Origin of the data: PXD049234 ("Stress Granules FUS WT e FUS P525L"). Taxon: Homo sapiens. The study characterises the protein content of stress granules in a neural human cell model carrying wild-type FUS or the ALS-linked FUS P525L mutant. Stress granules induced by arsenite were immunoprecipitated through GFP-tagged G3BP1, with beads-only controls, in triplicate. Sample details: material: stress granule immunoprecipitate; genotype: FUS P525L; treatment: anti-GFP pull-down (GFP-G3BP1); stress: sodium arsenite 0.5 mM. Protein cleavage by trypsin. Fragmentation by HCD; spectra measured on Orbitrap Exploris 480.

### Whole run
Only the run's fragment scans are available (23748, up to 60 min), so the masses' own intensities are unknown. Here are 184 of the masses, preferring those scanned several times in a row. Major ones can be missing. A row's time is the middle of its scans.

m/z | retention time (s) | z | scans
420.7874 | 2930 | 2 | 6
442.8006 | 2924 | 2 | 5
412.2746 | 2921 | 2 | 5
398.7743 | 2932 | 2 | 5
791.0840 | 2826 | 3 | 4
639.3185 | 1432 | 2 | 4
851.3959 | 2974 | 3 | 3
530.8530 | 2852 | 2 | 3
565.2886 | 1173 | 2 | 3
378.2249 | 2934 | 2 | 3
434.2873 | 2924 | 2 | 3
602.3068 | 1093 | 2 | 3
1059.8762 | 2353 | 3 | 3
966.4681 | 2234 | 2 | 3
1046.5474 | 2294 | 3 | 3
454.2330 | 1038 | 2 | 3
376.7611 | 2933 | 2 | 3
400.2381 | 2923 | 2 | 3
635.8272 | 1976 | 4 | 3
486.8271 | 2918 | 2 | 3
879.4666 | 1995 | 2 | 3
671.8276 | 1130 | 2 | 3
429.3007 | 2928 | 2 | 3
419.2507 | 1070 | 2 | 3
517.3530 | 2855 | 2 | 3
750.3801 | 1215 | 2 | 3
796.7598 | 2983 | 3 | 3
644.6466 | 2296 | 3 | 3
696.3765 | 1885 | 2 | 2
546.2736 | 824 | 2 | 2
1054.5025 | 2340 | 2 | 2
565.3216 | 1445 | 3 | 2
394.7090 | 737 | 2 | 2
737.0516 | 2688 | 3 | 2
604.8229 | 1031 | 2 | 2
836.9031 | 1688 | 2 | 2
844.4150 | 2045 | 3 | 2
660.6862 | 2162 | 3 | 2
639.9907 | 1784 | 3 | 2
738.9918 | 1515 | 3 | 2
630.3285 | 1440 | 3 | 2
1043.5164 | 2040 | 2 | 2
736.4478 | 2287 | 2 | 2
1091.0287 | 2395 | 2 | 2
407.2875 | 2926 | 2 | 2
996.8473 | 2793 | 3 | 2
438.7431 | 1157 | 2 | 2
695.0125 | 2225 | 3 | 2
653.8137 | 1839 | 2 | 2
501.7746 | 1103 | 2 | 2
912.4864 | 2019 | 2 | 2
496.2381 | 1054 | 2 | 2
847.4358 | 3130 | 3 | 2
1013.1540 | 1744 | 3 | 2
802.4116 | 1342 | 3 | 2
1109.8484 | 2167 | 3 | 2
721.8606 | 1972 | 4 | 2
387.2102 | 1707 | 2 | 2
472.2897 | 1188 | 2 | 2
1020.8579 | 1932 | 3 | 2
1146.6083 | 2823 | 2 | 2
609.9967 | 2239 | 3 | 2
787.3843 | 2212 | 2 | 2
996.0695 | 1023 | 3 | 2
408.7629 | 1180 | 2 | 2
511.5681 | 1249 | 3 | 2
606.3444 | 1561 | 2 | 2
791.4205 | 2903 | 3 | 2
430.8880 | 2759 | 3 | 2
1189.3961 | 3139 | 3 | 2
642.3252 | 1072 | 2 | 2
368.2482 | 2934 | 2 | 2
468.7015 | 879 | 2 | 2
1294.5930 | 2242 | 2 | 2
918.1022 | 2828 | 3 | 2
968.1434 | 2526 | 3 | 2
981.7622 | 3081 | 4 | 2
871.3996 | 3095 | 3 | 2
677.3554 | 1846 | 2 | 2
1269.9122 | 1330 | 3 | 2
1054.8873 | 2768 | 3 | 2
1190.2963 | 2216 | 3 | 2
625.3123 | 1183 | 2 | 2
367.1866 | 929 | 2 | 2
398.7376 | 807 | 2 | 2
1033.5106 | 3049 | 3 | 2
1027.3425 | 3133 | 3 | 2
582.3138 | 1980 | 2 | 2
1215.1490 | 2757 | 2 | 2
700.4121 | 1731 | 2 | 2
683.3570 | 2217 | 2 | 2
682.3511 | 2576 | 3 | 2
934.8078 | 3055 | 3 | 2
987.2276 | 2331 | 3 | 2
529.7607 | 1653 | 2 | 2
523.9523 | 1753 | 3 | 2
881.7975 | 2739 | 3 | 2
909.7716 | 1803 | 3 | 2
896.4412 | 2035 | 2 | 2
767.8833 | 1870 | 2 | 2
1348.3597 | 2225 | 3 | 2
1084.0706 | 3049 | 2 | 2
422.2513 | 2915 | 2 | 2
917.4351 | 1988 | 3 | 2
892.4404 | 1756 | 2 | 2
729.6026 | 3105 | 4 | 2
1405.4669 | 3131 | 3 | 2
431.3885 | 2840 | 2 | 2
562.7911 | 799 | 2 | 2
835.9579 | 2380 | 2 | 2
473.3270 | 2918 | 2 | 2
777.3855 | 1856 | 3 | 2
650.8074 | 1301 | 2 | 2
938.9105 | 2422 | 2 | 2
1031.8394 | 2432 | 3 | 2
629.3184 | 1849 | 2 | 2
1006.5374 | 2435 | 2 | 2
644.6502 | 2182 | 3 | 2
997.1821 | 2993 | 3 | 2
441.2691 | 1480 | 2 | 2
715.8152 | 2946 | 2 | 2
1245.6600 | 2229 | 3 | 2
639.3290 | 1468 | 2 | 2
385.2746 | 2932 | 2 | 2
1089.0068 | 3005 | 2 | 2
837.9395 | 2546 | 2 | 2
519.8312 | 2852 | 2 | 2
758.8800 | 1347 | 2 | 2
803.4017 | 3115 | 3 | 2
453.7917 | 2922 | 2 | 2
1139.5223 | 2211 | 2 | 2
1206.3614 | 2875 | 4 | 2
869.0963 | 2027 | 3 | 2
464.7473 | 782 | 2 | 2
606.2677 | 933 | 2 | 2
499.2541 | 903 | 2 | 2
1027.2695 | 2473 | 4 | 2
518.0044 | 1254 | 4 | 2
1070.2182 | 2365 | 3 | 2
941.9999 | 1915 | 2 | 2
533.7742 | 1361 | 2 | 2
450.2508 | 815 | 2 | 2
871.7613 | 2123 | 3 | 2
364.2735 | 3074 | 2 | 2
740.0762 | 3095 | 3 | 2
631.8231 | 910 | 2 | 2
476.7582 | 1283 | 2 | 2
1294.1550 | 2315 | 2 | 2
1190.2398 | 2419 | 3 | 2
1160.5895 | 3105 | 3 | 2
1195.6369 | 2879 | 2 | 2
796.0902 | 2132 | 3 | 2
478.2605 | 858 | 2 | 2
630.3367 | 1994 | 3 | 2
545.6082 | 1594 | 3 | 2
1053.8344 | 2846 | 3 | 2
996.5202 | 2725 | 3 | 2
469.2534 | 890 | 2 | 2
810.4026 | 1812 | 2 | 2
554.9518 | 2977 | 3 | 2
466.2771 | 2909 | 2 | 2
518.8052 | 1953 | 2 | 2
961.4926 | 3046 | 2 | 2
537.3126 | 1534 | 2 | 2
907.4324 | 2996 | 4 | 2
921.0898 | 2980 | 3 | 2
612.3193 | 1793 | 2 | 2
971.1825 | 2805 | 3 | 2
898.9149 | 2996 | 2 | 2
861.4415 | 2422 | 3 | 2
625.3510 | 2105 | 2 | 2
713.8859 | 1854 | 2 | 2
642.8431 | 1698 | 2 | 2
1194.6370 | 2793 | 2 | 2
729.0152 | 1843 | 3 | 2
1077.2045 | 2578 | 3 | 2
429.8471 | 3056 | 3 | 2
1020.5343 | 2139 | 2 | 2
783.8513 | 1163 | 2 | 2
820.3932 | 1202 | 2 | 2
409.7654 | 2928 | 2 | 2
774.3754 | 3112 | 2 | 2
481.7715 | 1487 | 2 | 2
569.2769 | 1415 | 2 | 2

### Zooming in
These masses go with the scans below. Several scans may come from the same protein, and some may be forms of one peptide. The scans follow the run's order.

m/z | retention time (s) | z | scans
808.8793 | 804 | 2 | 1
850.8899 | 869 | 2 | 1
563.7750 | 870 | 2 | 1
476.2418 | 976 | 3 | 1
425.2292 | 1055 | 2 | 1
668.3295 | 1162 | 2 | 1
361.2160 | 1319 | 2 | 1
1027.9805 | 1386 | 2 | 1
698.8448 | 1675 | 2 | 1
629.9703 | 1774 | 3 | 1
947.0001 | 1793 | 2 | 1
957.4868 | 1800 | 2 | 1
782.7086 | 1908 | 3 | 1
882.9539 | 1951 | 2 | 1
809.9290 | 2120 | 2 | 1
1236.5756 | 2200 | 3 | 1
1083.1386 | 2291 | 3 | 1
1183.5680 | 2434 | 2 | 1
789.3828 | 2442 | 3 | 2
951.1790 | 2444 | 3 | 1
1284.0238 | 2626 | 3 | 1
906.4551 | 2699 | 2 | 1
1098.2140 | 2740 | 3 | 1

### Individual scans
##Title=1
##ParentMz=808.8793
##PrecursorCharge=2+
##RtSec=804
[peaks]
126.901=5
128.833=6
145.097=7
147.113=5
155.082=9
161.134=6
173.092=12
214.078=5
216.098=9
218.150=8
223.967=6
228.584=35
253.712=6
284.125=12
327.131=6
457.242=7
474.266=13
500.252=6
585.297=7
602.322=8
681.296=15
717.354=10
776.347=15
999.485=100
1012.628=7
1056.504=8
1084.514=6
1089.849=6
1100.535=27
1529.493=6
Peptide matches:
1. ATESQTPNADQGAQAK (0.99)
What each peak is:
- 147.11: y1
- 218.15: y2
- 474.27: y5
- 602.32: y6
- 717.35: y7
- 999.49: y10
- 500.25: y10++
- 1100.54: y11
- 173.09: b2
- 457.24: y5-NH3
- 585.30: y6-NH3
- 155.08: b2-H2O
- 284.13: b3-H2O
- 145.10: a2
- 216.10: internal SQ

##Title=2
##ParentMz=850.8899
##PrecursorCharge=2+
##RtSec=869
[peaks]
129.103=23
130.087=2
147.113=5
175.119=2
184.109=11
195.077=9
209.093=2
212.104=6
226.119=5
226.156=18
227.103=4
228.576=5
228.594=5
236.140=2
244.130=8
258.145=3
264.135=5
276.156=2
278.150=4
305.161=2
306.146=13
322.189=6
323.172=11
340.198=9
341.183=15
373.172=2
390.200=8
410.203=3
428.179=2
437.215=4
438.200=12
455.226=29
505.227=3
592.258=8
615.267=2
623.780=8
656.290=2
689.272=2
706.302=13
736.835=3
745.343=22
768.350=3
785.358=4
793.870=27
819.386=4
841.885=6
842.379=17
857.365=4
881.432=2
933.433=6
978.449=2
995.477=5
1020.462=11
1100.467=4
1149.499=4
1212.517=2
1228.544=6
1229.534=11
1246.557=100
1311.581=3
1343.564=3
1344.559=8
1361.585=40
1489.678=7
Peptide matches:
1. NPKDPESNINSDNEK (0.99)
What each peak is:
- 147.11: y1
- 276.16: y2
- 390.20: y3
- 505.23: y4
- 592.26: y5
- 706.30: y6
- 819.39: y7
- 933.43: y8
- 1020.46: y9
- 1149.50: y10
- 1246.56: y11
- 623.78: y11++
- 1361.59: y12
- 1489.68: y13
- 745.34: y13++
- 793.87: y14++
- 212.10: b2
- 340.20: b3
- 455.23: b4
- 768.35: b7
- 995.48: b9
- 1311.58: b12
- 656.29: b12++
- 129.10: y1-H2O
- 130.09: y1-NH3
- 258.15: y2-H2O
- 373.17: y3-NH3
- 689.27: y6-NH3
- 1228.54: y11-H2O
- 1229.53: y11-NH3
- 615.27: y11-NH3++
- 1343.56: y12-H2O
- 1344.56: y12-NH3
- 736.84: y13-NH3++
- 785.36: y14-NH3++
- 195.08: b2-NH3
- 322.19: b3-H2O
- 323.17: b3-NH3
- 437.22: b4-H2O
- 438.20: b4-NH3
- 978.45: b9-NH3
- 184.11: a2
- 841.89: p-H2O++
- 842.38: p-NH3++
- 209.09: internal PE-H2O
- 226.16: internal PK
- 227.10: internal PE
- 244.13: internal KD
- 341.18: internal PKD
- 428.18: internal PESN

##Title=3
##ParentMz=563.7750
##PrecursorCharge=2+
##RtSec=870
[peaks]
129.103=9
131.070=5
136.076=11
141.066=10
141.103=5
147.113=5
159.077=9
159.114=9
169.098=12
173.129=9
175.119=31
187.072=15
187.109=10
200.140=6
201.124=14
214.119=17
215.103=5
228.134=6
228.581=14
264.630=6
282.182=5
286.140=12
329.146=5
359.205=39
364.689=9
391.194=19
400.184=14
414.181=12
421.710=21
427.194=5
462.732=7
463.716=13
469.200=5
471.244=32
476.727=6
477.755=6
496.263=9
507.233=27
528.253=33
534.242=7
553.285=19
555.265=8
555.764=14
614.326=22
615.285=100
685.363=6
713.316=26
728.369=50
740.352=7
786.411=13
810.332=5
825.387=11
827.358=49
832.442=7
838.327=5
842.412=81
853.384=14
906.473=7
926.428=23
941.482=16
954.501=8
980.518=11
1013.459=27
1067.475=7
Peptide matches:
1. ISVNC[+57.0215]GHPSR (0.99)
What each peak is:
- 175.12: y1
- 359.21: y3
- 496.26: y4
- 553.29: y5
- 713.32: y6
- 827.36: y7
- 414.18: y7++
- 926.43: y8
- 463.72: y8++
- 1013.46: y9
- 507.23: y9++
- 201.12: b2
- 810.33: y7-NH3
- 282.18: b3-H2O
- 173.13: a2
- 555.27: p-NH3++

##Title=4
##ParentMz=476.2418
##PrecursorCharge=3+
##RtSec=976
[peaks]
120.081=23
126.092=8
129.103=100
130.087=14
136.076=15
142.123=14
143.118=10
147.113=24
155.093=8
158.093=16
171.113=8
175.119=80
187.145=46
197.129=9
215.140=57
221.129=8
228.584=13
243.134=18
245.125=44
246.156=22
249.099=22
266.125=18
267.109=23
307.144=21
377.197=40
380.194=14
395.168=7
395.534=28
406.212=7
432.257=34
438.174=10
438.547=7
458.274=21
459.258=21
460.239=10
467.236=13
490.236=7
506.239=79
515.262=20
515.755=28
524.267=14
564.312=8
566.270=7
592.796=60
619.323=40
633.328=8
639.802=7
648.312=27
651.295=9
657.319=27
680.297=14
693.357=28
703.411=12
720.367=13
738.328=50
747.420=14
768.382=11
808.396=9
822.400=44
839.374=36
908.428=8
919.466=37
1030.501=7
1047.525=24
Peptide matches:
1. IEHQGDKLEMAR (0.99)
What each peak is:
- 175.12: y1
- 246.16: y2
- 377.20: y3
- 506.24: y4
- 619.32: y5
- 747.42: y6
- 919.47: y8
- 460.24: y8++
- 1047.53: y9
- 524.27: y9++
- 592.80: y10++
- 395.53: y10+++
- 657.32: y11++
- 438.55: y11+++
- 243.13: b2
- 380.19: b3
- 680.30: b6
- 808.40: b7
- 158.09: y1-NH3
- 1030.50: y9-NH3
- 515.26: y9-H2O++
- 515.76: y9-NH3++
- 648.31: y11-H2O++
- 490.24: b4-H2O
- 215.14: a2
- 249.10: internal EH-H2O
- 266.13: internal HQ
- 267.11: internal EH
- 395.17: internal EHQ
- 438.17: internal HQGD

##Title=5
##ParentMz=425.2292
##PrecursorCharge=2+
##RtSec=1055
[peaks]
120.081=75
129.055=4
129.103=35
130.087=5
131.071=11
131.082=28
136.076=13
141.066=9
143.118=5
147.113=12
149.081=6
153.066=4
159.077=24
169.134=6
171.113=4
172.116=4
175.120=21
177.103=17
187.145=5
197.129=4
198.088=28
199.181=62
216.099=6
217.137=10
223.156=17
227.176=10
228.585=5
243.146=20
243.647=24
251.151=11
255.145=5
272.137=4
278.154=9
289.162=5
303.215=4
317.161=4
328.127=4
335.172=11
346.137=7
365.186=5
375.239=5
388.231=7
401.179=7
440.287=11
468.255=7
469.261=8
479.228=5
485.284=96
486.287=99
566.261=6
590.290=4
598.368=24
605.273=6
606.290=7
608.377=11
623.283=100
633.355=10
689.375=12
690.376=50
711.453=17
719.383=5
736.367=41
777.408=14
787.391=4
Peptide matches:
1. LLGSNSMK (0.99)
What each peak is:
- 147.11: y1
- 278.15: y2
- 365.19: y3
- 479.23: y4
- 566.26: y5
- 623.28: y6
- 736.37: y7
- 227.18: b2
- 129.10: y1-H2O
- 130.09: y1-NH3
- 605.27: y6-H2O
- 199.18: a2
- 346.14: internal GSNS

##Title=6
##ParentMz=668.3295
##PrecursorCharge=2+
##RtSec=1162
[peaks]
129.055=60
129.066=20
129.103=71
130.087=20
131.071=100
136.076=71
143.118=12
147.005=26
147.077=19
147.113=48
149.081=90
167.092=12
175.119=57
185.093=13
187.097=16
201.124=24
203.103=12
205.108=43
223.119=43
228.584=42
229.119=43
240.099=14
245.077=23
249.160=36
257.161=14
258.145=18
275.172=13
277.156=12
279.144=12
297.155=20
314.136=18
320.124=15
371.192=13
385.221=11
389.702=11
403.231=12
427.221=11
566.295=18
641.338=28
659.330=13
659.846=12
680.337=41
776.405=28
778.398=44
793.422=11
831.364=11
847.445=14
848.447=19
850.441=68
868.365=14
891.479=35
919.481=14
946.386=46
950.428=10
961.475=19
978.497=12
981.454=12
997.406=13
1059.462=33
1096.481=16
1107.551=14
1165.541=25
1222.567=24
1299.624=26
Peptide matches:
1. LDEQGLNYQQK (0.99)
What each peak is:
- 147.11: y1
- 275.17: y2
- 403.23: y3
- 566.30: y4
- 680.34: y5
- 793.42: y6
- 850.44: y7
- 978.50: y8
- 1107.55: y9
- 1222.57: y10
- 229.12: b2
- 129.10: y1-H2O
- 130.09: y1-NH3
- 257.16: y2-H2O
- 258.15: y2-NH3
- 385.22: y3-H2O
- 961.48: y8-NH3
- 201.12: a2
- 659.33: p-H2O++
- 136.08: imm Y

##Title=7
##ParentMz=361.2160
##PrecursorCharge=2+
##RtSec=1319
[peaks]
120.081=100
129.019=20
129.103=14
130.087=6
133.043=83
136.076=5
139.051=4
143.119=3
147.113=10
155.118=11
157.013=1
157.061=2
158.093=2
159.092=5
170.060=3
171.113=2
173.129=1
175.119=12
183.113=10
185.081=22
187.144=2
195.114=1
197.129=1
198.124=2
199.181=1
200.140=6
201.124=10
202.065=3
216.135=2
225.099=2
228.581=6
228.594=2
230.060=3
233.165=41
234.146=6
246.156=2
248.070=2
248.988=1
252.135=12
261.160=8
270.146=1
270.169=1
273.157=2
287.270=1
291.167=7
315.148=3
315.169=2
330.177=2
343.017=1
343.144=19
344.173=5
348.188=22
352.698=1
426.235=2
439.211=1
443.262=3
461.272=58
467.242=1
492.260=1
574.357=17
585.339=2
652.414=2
Peptide matches:
1. FLLGGSK (0.99)
What each peak is:
- 147.11: y1
- 234.15: y2
- 291.17: y3
- 348.19: y4
- 461.27: y5
- 574.36: y6
- 261.16: b2
- 129.10: y1-H2O
- 130.09: y1-NH3
- 216.14: y2-H2O
- 273.16: y3-H2O
- 330.18: y4-H2O
- 443.26: y5-H2O
- 233.17: a2
- 143.12: internal LG-CO
- 171.11: internal LG
- 315.17: internal LGGS
- 120.08: imm F

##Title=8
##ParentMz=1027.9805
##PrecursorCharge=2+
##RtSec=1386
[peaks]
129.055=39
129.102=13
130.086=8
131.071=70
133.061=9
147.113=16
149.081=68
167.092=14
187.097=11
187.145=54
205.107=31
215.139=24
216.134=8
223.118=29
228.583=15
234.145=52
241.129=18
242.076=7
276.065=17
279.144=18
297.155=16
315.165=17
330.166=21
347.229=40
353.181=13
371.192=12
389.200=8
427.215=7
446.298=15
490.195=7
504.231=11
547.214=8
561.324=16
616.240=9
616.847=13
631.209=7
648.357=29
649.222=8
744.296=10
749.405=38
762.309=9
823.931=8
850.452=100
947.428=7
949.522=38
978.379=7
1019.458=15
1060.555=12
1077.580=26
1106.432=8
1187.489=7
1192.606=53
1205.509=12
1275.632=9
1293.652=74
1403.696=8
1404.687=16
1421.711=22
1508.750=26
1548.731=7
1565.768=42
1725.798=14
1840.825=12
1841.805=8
Peptide matches:
1. TLDC[+57.0215]GSQTDQVTTSDVISK (0.99)
What each peak is:
- 147.11: y1
- 234.15: y2
- 347.23: y3
- 446.30: y4
- 561.32: y5
- 648.36: y6
- 749.41: y7
- 850.45: y8
- 949.52: y9
- 1077.58: y10
- 1192.61: y11
- 1293.65: y12
- 1421.71: y13
- 1508.75: y14
- 1565.77: y15
- 1725.80: y16
- 1840.83: y17
- 215.14: b2
- 330.17: b3
- 490.20: b4
- 547.21: b5
- 762.31: b7
- 978.38: b9
- 1205.51: b11
- 129.10: y1-H2O
- 130.09: y1-NH3
- 216.13: y2-H2O
- 1060.56: y10-NH3
- 1403.70: y13-H2O
- 1404.69: y13-NH3
- 1548.73: y15-NH3
- 616.24: b6-H2O
- 744.30: b7-H2O
- 187.15: a2
- 276.07: internal DC[+57.0215]

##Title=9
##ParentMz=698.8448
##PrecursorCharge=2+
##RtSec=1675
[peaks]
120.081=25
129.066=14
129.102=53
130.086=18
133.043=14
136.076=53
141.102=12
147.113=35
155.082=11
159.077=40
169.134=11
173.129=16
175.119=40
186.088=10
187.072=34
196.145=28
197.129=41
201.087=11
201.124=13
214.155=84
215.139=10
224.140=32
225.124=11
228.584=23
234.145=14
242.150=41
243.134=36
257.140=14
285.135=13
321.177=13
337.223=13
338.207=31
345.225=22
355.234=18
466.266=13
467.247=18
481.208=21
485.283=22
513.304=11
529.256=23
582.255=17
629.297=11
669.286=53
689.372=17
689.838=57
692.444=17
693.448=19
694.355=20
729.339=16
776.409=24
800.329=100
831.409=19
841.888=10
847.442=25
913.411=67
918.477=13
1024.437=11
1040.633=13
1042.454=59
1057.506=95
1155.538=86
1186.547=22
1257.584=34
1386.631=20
Peptide matches:
1. QLLEIMSTC[+57.0215]SSK (0.99)
What each peak is:
- 147.11: y1
- 234.15: y2
- 321.18: y3
- 481.21: y4
- 582.26: y5
- 669.29: y6
- 800.33: y7
- 913.41: y8
- 1042.45: y9
- 1155.54: y10
- 242.15: b2
- 355.23: b3
- 129.10: y1-H2O
- 130.09: y1-NH3
- 1024.44: y9-H2O
- 224.14: b2-H2O
- 225.12: b2-NH3
- 337.22: b3-H2O
- 338.21: b3-NH3
- 466.27: b4-H2O
- 467.25: b4-NH3
- 214.16: a2
- 689.84: p-H2O++
- 215.14: internal LE-CO
- 243.13: internal LE
- 133.04: imm C(cam)
Likely interfering peptide: DALDGPAAEAEPEHSFDGLR, charge 3, m/z 699.66; its peaks: y1 175.12, b2 187.07, y3 345.23, y6 694.36, y7 831.41, y9 1057.51, y10 1186.55, y11 1257.58, y12 1386.63

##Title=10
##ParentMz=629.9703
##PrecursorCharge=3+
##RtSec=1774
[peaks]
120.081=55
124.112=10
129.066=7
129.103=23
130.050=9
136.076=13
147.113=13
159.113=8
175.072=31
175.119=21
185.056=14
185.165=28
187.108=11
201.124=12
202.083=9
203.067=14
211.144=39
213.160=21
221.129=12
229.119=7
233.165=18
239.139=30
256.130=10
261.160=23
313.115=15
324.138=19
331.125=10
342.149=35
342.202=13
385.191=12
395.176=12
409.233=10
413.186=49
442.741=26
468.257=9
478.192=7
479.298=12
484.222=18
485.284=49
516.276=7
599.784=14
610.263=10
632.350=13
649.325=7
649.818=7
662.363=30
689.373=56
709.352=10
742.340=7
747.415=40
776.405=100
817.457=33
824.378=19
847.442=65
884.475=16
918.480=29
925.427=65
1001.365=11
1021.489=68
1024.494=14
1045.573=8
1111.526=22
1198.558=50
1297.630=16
Peptide matches:
1. DSQFLVSSVTDDDFGKK (0.99)
What each peak is:
- 147.11: y1
- 479.30: y4
- 709.35: y6
- 824.38: y7
- 925.43: y8
- 1024.49: y9
- 1111.53: y10
- 1198.56: y11
- 599.78: y11++
- 1297.63: y12
- 203.07: b2
- 331.13: b3
- 478.19: b4
- 129.10: y1-H2O
- 185.06: b2-H2O
- 313.12: b3-H2O
- 175.07: a2
- 120.08: imm F

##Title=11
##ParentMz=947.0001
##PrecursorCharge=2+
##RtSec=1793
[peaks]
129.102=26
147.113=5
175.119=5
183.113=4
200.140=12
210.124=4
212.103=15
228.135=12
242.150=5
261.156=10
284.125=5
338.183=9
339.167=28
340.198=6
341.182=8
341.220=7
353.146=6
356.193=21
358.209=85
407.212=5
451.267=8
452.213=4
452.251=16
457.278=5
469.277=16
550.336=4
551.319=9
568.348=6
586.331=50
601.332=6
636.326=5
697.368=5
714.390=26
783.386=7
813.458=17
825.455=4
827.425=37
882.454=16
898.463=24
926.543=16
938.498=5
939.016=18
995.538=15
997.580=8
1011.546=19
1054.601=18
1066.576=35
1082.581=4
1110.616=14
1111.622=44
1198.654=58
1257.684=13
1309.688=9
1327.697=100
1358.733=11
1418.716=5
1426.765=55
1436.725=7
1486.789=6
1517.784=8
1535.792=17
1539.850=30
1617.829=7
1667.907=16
Peptide matches:
1. KFMQTFVLAPEGSVPNK (0.99)
What each peak is:
- 147.11: y1
- 261.16: y2
- 358.21: y3
- 457.28: y4
- 601.33: y6
- 827.43: y8
- 898.46: y9
- 1011.55: y10
- 1110.62: y11
- 1257.68: y12
- 1358.73: y13
- 1486.79: y14
- 1617.83: y15
- 407.21: b3
- 783.39: b6
- 882.45: b7
- 995.54: b8
- 1066.58: b9
- 1436.73: b13
- 1535.79: b14
- 129.10: y1-H2O
- 340.20: y3-H2O
- 341.18: y3-NH3
- 1418.72: b13-H2O
- 1517.78: b14-H2O
- 284.13: internal PEG

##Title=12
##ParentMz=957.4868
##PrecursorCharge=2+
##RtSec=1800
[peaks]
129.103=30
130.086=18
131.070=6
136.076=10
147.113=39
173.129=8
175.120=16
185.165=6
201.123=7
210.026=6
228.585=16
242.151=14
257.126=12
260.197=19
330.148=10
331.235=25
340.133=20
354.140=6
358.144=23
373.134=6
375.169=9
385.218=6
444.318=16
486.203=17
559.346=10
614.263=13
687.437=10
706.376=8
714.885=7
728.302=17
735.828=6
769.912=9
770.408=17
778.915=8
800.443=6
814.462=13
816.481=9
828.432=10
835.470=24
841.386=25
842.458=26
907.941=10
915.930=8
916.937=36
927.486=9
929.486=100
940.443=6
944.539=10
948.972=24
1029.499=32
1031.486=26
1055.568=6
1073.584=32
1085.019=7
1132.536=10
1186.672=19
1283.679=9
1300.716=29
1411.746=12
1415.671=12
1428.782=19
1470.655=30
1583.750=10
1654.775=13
Peptide matches:
1. C[+39.9949]TIQQNLEQEKDIAIK (0.75)
What each peak is:
- 147.11: y1
- 260.20: y2
- 331.24: y3
- 444.32: y4
- 559.35: y5
- 687.44: y6
- 816.48: y7
- 944.54: y8
- 1073.58: y9
- 1186.67: y10
- 1300.72: y11
- 1428.78: y12
- 714.89: y12++
- 778.92: y13++
- 835.47: y14++
- 358.14: b3
- 486.20: b4
- 614.26: b5
- 728.30: b6
- 841.39: b7
- 1470.66: b12
- 735.83: b12++
- 1583.75: b13
- 1654.78: b14
- 129.10: y1-H2O
- 130.09: y1-NH3
- 1055.57: y9-H2O
- 1283.68: y11-NH3
- 1411.75: y12-NH3
- 706.38: y12-NH3++
- 769.91: y13-H2O++
- 770.41: y13-NH3++
- 340.13: b3-H2O
- 330.15: a3
- 948.97: p-NH3++
- 242.15: internal IQ
- 257.13: internal QQ

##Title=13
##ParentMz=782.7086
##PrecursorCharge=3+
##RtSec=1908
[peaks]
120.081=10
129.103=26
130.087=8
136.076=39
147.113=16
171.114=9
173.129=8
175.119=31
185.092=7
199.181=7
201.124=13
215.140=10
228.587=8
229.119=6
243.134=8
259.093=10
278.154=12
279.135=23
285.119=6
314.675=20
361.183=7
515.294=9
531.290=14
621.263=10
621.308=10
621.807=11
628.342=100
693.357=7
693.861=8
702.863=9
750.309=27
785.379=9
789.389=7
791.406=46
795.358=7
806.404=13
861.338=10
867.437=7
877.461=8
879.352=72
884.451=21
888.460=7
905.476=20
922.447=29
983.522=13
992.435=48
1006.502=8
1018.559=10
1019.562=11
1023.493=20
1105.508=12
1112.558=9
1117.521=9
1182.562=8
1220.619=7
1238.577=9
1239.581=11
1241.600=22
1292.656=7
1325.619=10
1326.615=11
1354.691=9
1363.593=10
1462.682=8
Peptide matches:
1. IGEENNKVVEELIEENNDMK (0.99)
What each peak is:
- 147.11: y1
- 278.15: y2
- 621.26: y5
- 750.31: y6
- 879.35: y7
- 992.44: y8
- 1105.51: y9
- 1363.59: y11
- 1462.68: y12
- 171.11: b2
- 785.38: b7
- 884.45: b8
- 983.52: b9
- 1112.56: b10
- 1241.60: b11
- 621.31: b11++
- 1354.69: b12
- 129.10: y1-H2O
- 130.09: y1-NH3
- 861.34: y7-H2O
- 867.44: b8-NH3
- 621.81: b11++ isotope

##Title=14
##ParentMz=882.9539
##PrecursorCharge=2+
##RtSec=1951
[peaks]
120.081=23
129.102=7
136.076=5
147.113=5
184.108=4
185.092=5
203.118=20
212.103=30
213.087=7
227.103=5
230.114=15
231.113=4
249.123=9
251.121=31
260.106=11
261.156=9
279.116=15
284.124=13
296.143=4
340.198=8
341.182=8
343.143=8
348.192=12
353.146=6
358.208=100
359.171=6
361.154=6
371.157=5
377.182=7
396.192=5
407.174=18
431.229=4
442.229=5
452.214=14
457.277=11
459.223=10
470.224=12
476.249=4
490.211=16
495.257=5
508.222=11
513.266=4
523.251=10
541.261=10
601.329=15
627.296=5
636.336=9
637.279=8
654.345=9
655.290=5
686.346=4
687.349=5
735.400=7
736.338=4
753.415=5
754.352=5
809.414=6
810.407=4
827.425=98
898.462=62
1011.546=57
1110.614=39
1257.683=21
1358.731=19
Compared with scan 11, this peptide measures about 128.09 Da lighter. The peaks in common include scan 11's y4, y6, y8, y9, y10, y11, y12 and y13. Moved by the same mass: scan 11's b3 to 279.12 (b2 here), b6 to 655.29 (b5 here), b7 to 754.35 (b6 here).
Peptide matches:
1. FMQTFVLAPEGSVPNK (0.99)
What each peak is:
- 147.11: y1
- 261.16: y2
- 358.21: y3
- 457.28: y4
- 601.33: y6
- 827.43: y8
- 898.46: y9
- 1011.55: y10
- 1110.61: y11
- 1257.68: y12
- 1358.73: y13
- 809.41: y15++
- 279.12: b2
- 407.17: b3
- 508.22: b4
- 655.29: b5
- 754.35: b6
- 129.10: y1-H2O
- 340.20: y3-H2O
- 341.18: y3-NH3
- 490.21: b4-H2O
- 637.28: b5-H2O
- 251.12: a2
- 627.30: a5
- 184.11: internal PN-CO
- 212.10: internal PN
- 227.10: internal PE
- 230.11: internal QT
- 231.11: internal TF-H2O
- 249.12: internal TF
- 260.11: internal MQ
- 284.12: internal PEG
- 343.14: internal MQT-H2O
- 348.19: internal TFV
- 359.17: internal QTF-H2O
- 361.15: internal MQT
- 371.16: internal PEGS
- 377.18: internal QTF
- 470.22: internal PEGSV
- 476.25: internal QTFV
- 120.08: imm F

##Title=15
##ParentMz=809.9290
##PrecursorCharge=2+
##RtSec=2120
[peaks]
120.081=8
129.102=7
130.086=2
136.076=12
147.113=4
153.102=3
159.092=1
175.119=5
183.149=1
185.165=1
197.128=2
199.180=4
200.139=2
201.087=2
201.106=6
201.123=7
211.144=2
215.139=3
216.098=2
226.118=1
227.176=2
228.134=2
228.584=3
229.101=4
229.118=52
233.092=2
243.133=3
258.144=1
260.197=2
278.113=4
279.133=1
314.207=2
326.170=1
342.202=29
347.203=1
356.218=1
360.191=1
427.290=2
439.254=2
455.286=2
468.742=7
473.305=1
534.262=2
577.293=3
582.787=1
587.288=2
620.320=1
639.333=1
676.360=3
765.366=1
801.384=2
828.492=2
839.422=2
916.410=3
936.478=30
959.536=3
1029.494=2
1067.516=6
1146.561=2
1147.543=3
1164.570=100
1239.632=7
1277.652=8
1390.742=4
Peptide matches:
1. VEILPMPYVTEATR (0.99)
What each peak is:
- 175.12: y1
- 347.20: y3
- 577.29: y5
- 676.36: y6
- 839.42: y7
- 936.48: y8
- 468.74: y8++
- 1067.52: y9
- 534.26: y9++
- 1164.57: y10
- 582.79: y10++
- 1277.65: y11
- 639.33: y11++
- 1390.74: y12
- 229.12: b2
- 342.20: b3
- 455.29: b4
- 1146.56: y10-H2O
- 1147.54: y10-NH3
- 201.12: a2
- 314.21: a3
- 427.29: a4
- 183.15: internal LP-CO
- 199.18: internal IL-CO
- 201.09: internal EA
- 201.11: internal PM-CO
- 211.14: internal LP
- 215.14: internal EI-CO
- 227.18: internal IL
- 229.10: internal PM
- 243.13: internal EI
- 356.22: internal EIL
- 360.19: internal PYV
- 136.08: imm Y

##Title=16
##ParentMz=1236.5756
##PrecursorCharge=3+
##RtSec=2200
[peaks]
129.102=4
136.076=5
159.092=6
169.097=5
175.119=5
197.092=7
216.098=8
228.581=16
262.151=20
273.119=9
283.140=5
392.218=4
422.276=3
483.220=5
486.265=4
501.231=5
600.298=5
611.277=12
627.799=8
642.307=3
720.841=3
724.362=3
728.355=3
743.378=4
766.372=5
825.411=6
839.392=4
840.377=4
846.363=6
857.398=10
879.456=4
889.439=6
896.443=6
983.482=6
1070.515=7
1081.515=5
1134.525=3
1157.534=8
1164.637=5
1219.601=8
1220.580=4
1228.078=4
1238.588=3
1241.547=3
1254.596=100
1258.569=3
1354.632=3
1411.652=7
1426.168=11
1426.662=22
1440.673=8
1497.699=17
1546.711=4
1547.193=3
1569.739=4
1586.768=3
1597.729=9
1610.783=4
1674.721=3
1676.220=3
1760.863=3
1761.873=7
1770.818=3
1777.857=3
Peptide matches:
1. SQGLDVQEPPVKDGGDLSDC[+57.0215]LGWPSSSATLSFDSR (0.99)
What each peak is:
- 175.12: y1
- 262.15: y2
- 611.28: y5
- 724.36: y6
- 825.41: y7
- 896.44: y8
- 983.48: y9
- 1070.52: y10
- 1157.53: y11
- 1254.60: y12
- 627.80: y12++
- 1440.67: y13
- 720.84: y13++
- 1497.70: y14
- 1610.78: y15
- 1770.82: y16
- 1426.17: y27++
- 216.10: b2
- 273.12: b3
- 501.23: b5
- 600.30: b6
- 728.36: b7
- 857.40: b8
- 1134.53: b22++
- 483.22: b5-H2O
- 839.39: b8-H2O
- 840.38: b8-NH3
- 422.28: internal PPVK
- 159.09: imm W
- 1426.66: y27++ isotope

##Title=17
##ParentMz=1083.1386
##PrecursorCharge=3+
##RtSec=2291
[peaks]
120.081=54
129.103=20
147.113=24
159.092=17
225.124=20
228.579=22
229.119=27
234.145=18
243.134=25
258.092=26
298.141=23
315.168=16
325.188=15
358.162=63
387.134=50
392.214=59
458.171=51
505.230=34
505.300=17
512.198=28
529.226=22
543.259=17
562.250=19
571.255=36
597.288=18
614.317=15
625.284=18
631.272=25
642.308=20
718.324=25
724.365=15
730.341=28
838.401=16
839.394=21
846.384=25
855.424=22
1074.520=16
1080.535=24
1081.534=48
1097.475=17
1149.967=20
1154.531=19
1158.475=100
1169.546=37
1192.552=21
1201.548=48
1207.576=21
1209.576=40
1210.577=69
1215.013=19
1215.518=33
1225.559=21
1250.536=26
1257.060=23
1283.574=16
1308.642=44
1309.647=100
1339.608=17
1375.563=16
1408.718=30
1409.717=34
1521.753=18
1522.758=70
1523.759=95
Peptide matches:
1. [+42.0106]-SLDFGSVALPVQNEDEEYDEEDYEREK (0.90)
What each peak is:
- 147.11: y1
- 724.37: y5
- 839.39: y6
- 1097.48: y8
- 1375.56: y10
- 1158.48: y18++
- 1215.01: y19++
- 1250.54: y20++
- 243.13: b2
- 358.16: b3
- 505.23: b4
- 562.25: b5
- 129.10: y1-H2O
- 1149.97: y18-NH3++
- 225.12: b2-H2O
- 631.27: b6-H2O
- 730.34: b7-H2O
- 315.17: internal GSVA
- 325.19: internal PVQ
- 120.08: imm F
- 1215.52: y19++ isotope
Likely interfering peptide: LGEDNINVVEGNEQFISASK, charge 2, m/z 1082.03; its peaks: y2 234.15, y4 392.21, y5 505.30, b5 529.23, b6 642.31, b8 855.42, y10 1080.54, y11 1209.58, y12 1308.64, y14 1521.75

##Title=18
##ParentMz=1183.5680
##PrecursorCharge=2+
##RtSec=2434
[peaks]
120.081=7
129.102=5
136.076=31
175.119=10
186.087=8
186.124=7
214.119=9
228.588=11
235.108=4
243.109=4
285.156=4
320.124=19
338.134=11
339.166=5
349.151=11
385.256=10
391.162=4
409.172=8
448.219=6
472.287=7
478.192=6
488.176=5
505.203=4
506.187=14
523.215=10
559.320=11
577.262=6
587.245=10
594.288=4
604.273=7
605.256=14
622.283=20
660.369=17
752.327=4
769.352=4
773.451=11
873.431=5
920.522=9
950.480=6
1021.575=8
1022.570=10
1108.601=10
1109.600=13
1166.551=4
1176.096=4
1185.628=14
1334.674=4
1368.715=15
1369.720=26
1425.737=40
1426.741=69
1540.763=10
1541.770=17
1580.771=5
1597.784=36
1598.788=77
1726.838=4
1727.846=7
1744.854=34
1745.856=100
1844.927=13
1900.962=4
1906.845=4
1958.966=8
Peptide matches:
1. SSYANVFGDGPYSTFLTSSPIR (0.99)
What each peak is:
- 175.12: y1
- 385.26: y3
- 472.29: y4
- 559.32: y5
- 660.37: y6
- 773.45: y7
- 920.52: y8
- 1021.58: y9
- 1108.60: y10
- 1368.72: y12
- 1425.74: y13
- 1540.76: y14
- 1597.78: y15
- 1744.85: y16
- 338.13: b3
- 409.17: b4
- 523.22: b5
- 622.28: b6
- 769.35: b7
- 1580.77: y15-NH3
- 1726.84: y16-H2O
- 320.12: b3-H2O
- 391.16: b4-H2O
- 505.20: b5-H2O
- 506.19: b5-NH3
- 604.27: b6-H2O
- 605.26: b6-NH3
- 752.33: b7-NH3
- 594.29: a6
- 186.09: internal AN
- 186.12: internal NV-CO
- 214.12: internal NV
- 235.11: internal YA
- 285.16: internal ANV
- 349.15: internal YAN
- 448.22: internal YANV
- 120.08: imm F
- 136.08: imm Y
- 1022.57: y9 isotope
- 1109.60: y10 isotope
- 1426.74: y13 isotope
- 1541.77: y14 isotope
- 1727.85: y16-H2O isotope

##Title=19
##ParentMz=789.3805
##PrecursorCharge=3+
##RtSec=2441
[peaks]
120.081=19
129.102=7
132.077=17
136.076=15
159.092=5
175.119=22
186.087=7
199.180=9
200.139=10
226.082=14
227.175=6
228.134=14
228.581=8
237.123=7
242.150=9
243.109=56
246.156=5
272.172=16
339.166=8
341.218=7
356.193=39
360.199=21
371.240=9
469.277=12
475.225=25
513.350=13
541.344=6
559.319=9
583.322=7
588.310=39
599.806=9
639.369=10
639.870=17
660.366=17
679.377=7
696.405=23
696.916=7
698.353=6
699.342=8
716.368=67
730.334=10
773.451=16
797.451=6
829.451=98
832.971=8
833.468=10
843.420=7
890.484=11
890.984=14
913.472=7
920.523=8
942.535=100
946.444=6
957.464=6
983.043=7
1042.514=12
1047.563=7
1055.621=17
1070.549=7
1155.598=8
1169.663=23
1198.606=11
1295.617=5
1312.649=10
Same neutral mass as scan 18, at another charge and at about the same time. Recurring here: that scan's y1, y5, y6, y7 and y8.
Peptide matches:
1. SSYANVFGDGPYSTFLTSSPIR (0.60)
What each peak is:
- 175.12: y1
- 559.32: y5
- 660.37: y6
- 773.45: y7
- 920.52: y8
- 228.13: y4-NH3++
- 120.08: imm F
- 136.08: imm Y
Likely interfering peptide: NQILNLTTDNANILLQIDNAR, charge 3, m/z 789.76; its peaks: b2 243.11, y2 246.16, b3 356.19, y3 360.20, b4 469.28, y4 475.23, b5 583.32, y5 588.31, b6 696.41, y6 716.37, b7 797.45, y7 829.45, y8 942.54, y9 1055.62, y10 1169.66, b11 1198.61, b12 1312.65

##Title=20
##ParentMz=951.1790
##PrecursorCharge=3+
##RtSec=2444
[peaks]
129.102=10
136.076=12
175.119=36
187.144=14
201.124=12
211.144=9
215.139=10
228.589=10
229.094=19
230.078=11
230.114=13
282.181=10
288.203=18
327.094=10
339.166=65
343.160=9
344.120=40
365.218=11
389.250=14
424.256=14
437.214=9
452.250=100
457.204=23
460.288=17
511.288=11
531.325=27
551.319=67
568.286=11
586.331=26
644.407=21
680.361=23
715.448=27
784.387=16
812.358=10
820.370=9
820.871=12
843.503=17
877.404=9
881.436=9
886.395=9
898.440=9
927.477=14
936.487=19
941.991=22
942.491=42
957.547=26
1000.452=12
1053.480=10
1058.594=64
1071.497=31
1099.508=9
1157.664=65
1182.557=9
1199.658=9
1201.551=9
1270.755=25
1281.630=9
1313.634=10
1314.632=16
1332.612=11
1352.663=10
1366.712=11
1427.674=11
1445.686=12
Peptide matches:
1. GPNSVSEISEAPLATQIVTNQALAATLR (0.99)
What each peak is:
- 175.12: y1
- 288.20: y2
- 389.25: y3
- 460.29: y4
- 531.33: y5
- 644.41: y6
- 715.45: y7
- 843.50: y8
- 957.55: y9
- 1058.59: y10
- 1157.66: y11
- 1270.76: y12
- 784.39: b8
- 1000.45: b10
- 1071.50: b11
- 1281.63: b13
- 1352.66: b14
- 437.21: b5-H2O
- 1053.48: b11-H2O
- 282.18: internal APL
- 511.29: internal PLATQ

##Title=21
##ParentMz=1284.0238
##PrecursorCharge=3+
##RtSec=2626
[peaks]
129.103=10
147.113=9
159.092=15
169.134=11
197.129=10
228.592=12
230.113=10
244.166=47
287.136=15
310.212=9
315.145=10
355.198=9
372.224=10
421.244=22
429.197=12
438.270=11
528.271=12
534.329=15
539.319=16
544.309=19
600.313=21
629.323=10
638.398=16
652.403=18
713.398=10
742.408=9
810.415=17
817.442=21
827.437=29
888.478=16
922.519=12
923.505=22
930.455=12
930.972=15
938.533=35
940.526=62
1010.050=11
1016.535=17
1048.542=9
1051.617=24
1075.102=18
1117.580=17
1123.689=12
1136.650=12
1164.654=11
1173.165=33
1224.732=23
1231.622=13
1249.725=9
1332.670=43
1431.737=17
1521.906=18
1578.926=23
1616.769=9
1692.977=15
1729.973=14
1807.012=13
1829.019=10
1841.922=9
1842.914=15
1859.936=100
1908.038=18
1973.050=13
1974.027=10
Peptide matches:
1. ITWQALNLPVITQISQALPTTEVTNTQASSVTAQPK (0.99)
What each peak is:
- 147.11: y1
- 244.17: y2
- 372.22: y3
- 544.31: y5
- 817.44: y8
- 888.48: y9
- 1016.54: y10
- 1117.58: y11
- 1231.62: y12
- 1332.67: y13
- 1431.74: y14
- 1859.94: y18
- 600.31: b5
- 713.40: b6
- 827.44: b7
- 940.53: b8
- 1136.65: b10
- 1249.73: b11
- 1807.01: b16
- 129.10: y1-H2O
- 355.20: y3-NH3
- 1841.92: y18-H2O
- 1842.91: y18-NH3
- 197.13: b2-H2O
- 810.42: b7-NH3
- 922.52: b8-H2O
- 923.51: b8-NH3
- 230.11: internal TQ
- 287.14: internal SQA
- 310.21: internal LPV
- 315.15: internal WQ
- 429.20: internal PTTE
- 438.27: internal LNLP
- 539.32: internal PVITQ
- 652.40: internal PVITQI
- 159.09: imm W

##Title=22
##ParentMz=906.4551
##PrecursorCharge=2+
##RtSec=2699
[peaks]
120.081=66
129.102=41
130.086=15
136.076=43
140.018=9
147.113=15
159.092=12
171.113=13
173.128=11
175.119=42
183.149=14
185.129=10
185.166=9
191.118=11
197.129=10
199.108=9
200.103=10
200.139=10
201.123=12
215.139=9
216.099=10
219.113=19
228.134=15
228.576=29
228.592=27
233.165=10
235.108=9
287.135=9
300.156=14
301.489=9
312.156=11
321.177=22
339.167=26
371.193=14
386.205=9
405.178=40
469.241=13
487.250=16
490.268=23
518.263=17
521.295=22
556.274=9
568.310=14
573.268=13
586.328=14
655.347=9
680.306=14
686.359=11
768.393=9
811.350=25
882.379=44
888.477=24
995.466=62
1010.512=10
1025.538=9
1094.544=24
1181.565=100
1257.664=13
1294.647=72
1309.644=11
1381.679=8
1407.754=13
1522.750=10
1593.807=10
Peptide matches:
1. FAADIISVLAMTMSGER (0.99)
What each peak is:
- 175.12: y1
- 680.31: y6
- 811.35: y7
- 882.38: y8
- 995.47: y9
- 1094.54: y10
- 1181.57: y11
- 1294.65: y12
- 1407.75: y13
- 1522.75: y14
- 1593.81: y15
- 219.11: b2
- 405.18: b4
- 518.26: b5
- 287.14: y2-NH3
- 191.12: a2
- 490.27: a5
- 173.13: internal IS-CO
- 185.13: internal LA
- 201.12: internal IS
- 300.16: internal ADI
- 371.19: internal AADI
- 120.08: imm F

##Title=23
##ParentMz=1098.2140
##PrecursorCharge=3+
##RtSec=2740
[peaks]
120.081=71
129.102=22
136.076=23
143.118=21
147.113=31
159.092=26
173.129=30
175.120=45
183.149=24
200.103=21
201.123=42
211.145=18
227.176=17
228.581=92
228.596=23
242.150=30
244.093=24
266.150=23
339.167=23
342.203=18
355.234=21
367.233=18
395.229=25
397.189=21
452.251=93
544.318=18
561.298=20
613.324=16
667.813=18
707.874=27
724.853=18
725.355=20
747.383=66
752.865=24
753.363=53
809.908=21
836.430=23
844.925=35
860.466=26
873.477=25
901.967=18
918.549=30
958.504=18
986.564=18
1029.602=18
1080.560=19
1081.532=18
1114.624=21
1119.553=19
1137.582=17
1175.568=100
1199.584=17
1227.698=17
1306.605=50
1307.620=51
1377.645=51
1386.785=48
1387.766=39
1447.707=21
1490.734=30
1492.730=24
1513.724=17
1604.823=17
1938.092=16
Peptide matches: none found

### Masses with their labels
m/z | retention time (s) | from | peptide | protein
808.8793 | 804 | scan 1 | ATESQTPNADQGAQAK | TRO
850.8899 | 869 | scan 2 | NPKDPESNINSDNEK | DHX36
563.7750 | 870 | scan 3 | ISVNC[+57.0215]GHPSR | CEP152
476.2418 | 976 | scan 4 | IEHQGDKLEMAR | ODF2
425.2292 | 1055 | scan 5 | LLGSNSMK | CEP152
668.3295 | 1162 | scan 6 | LDEQGLNYQQK | SIPA1L1
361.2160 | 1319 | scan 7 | FLLGGSK | GARRE1
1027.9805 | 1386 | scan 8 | TLDC[+57.0215]GSQTDQVTTSDVISK | CEP152
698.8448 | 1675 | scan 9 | QLLEIMSTC[+57.0215]SSK | CEP152
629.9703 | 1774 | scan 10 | DSQFLVSSVTDDDFGKK | NFXL1
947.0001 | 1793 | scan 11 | KFMQTFVLAPEGSVPNK | G3BP2
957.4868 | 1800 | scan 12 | C[+39.9949]TIQQNLEQEKDIAIK (uncertain) | CEP152, if the peptide is right
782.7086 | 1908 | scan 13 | IGEENNKVVEELIEENNDMK | CEP152
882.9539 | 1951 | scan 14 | FMQTFVLAPEGSVPNK | G3BP2
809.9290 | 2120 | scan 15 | VEILPMPYVTEATR | CHPF2
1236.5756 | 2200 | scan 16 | SQGLDVQEPPVKDGGDLSDC[+57.0215]LGWPSSSATLSFDSR | CEP152
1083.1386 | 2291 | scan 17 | [+42.0106]-SLDFGSVALPVQNEDEEYDEEDYEREK | CEP152
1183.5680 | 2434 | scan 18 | SSYANVFGDGPYSTFLTSSPIR | ODF2
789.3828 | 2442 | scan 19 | SSYANVFGDGPYSTFLTSSPIR (uncertain) | ODF2, if the peptide is right
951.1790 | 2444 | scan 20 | GPNSVSEISEAPLATQIVTNQALAATLR | TRO
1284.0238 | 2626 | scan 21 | ITWQALNLPVITQISQALPTTEVTNTQASSVTAQPK | TRO
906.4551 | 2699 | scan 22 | FAADIISVLAMTMSGER | PSMD2
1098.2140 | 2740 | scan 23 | unknown | -

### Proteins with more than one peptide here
- Scans 1, 20 and 21: 3 peptides of Trophinin (TRO, Q12816). These scans cover residues 102-137, 309-336 and 352-367 of its 1431 residues.
- Scans 3, 5, 8, 9, 13, 16 and 17: 7 peptides of Centrosomal protein of 152 kDa (CEP152, O94986). These scans cover residues 2-28, 553-560, 788-806, 1069-1080, 1210-1229, 1552-1586 and 1652-1661 of its 1710 residues. Scan 12 may belong here too.
- Scans 4 and 18: 2 peptides of Outer dense fiber protein 2 (ODF2, Q5BJF6). These scans cover residues 638-649 and 802-823 of its 829 residues. Scan 19 may belong here too.
- Scans 11 and 14: 2 peptides of Ras GTPase-activating protein-binding protein 2 (G3BP2, Q9UN86). These scans cover residues 107-123 of its 482 residues.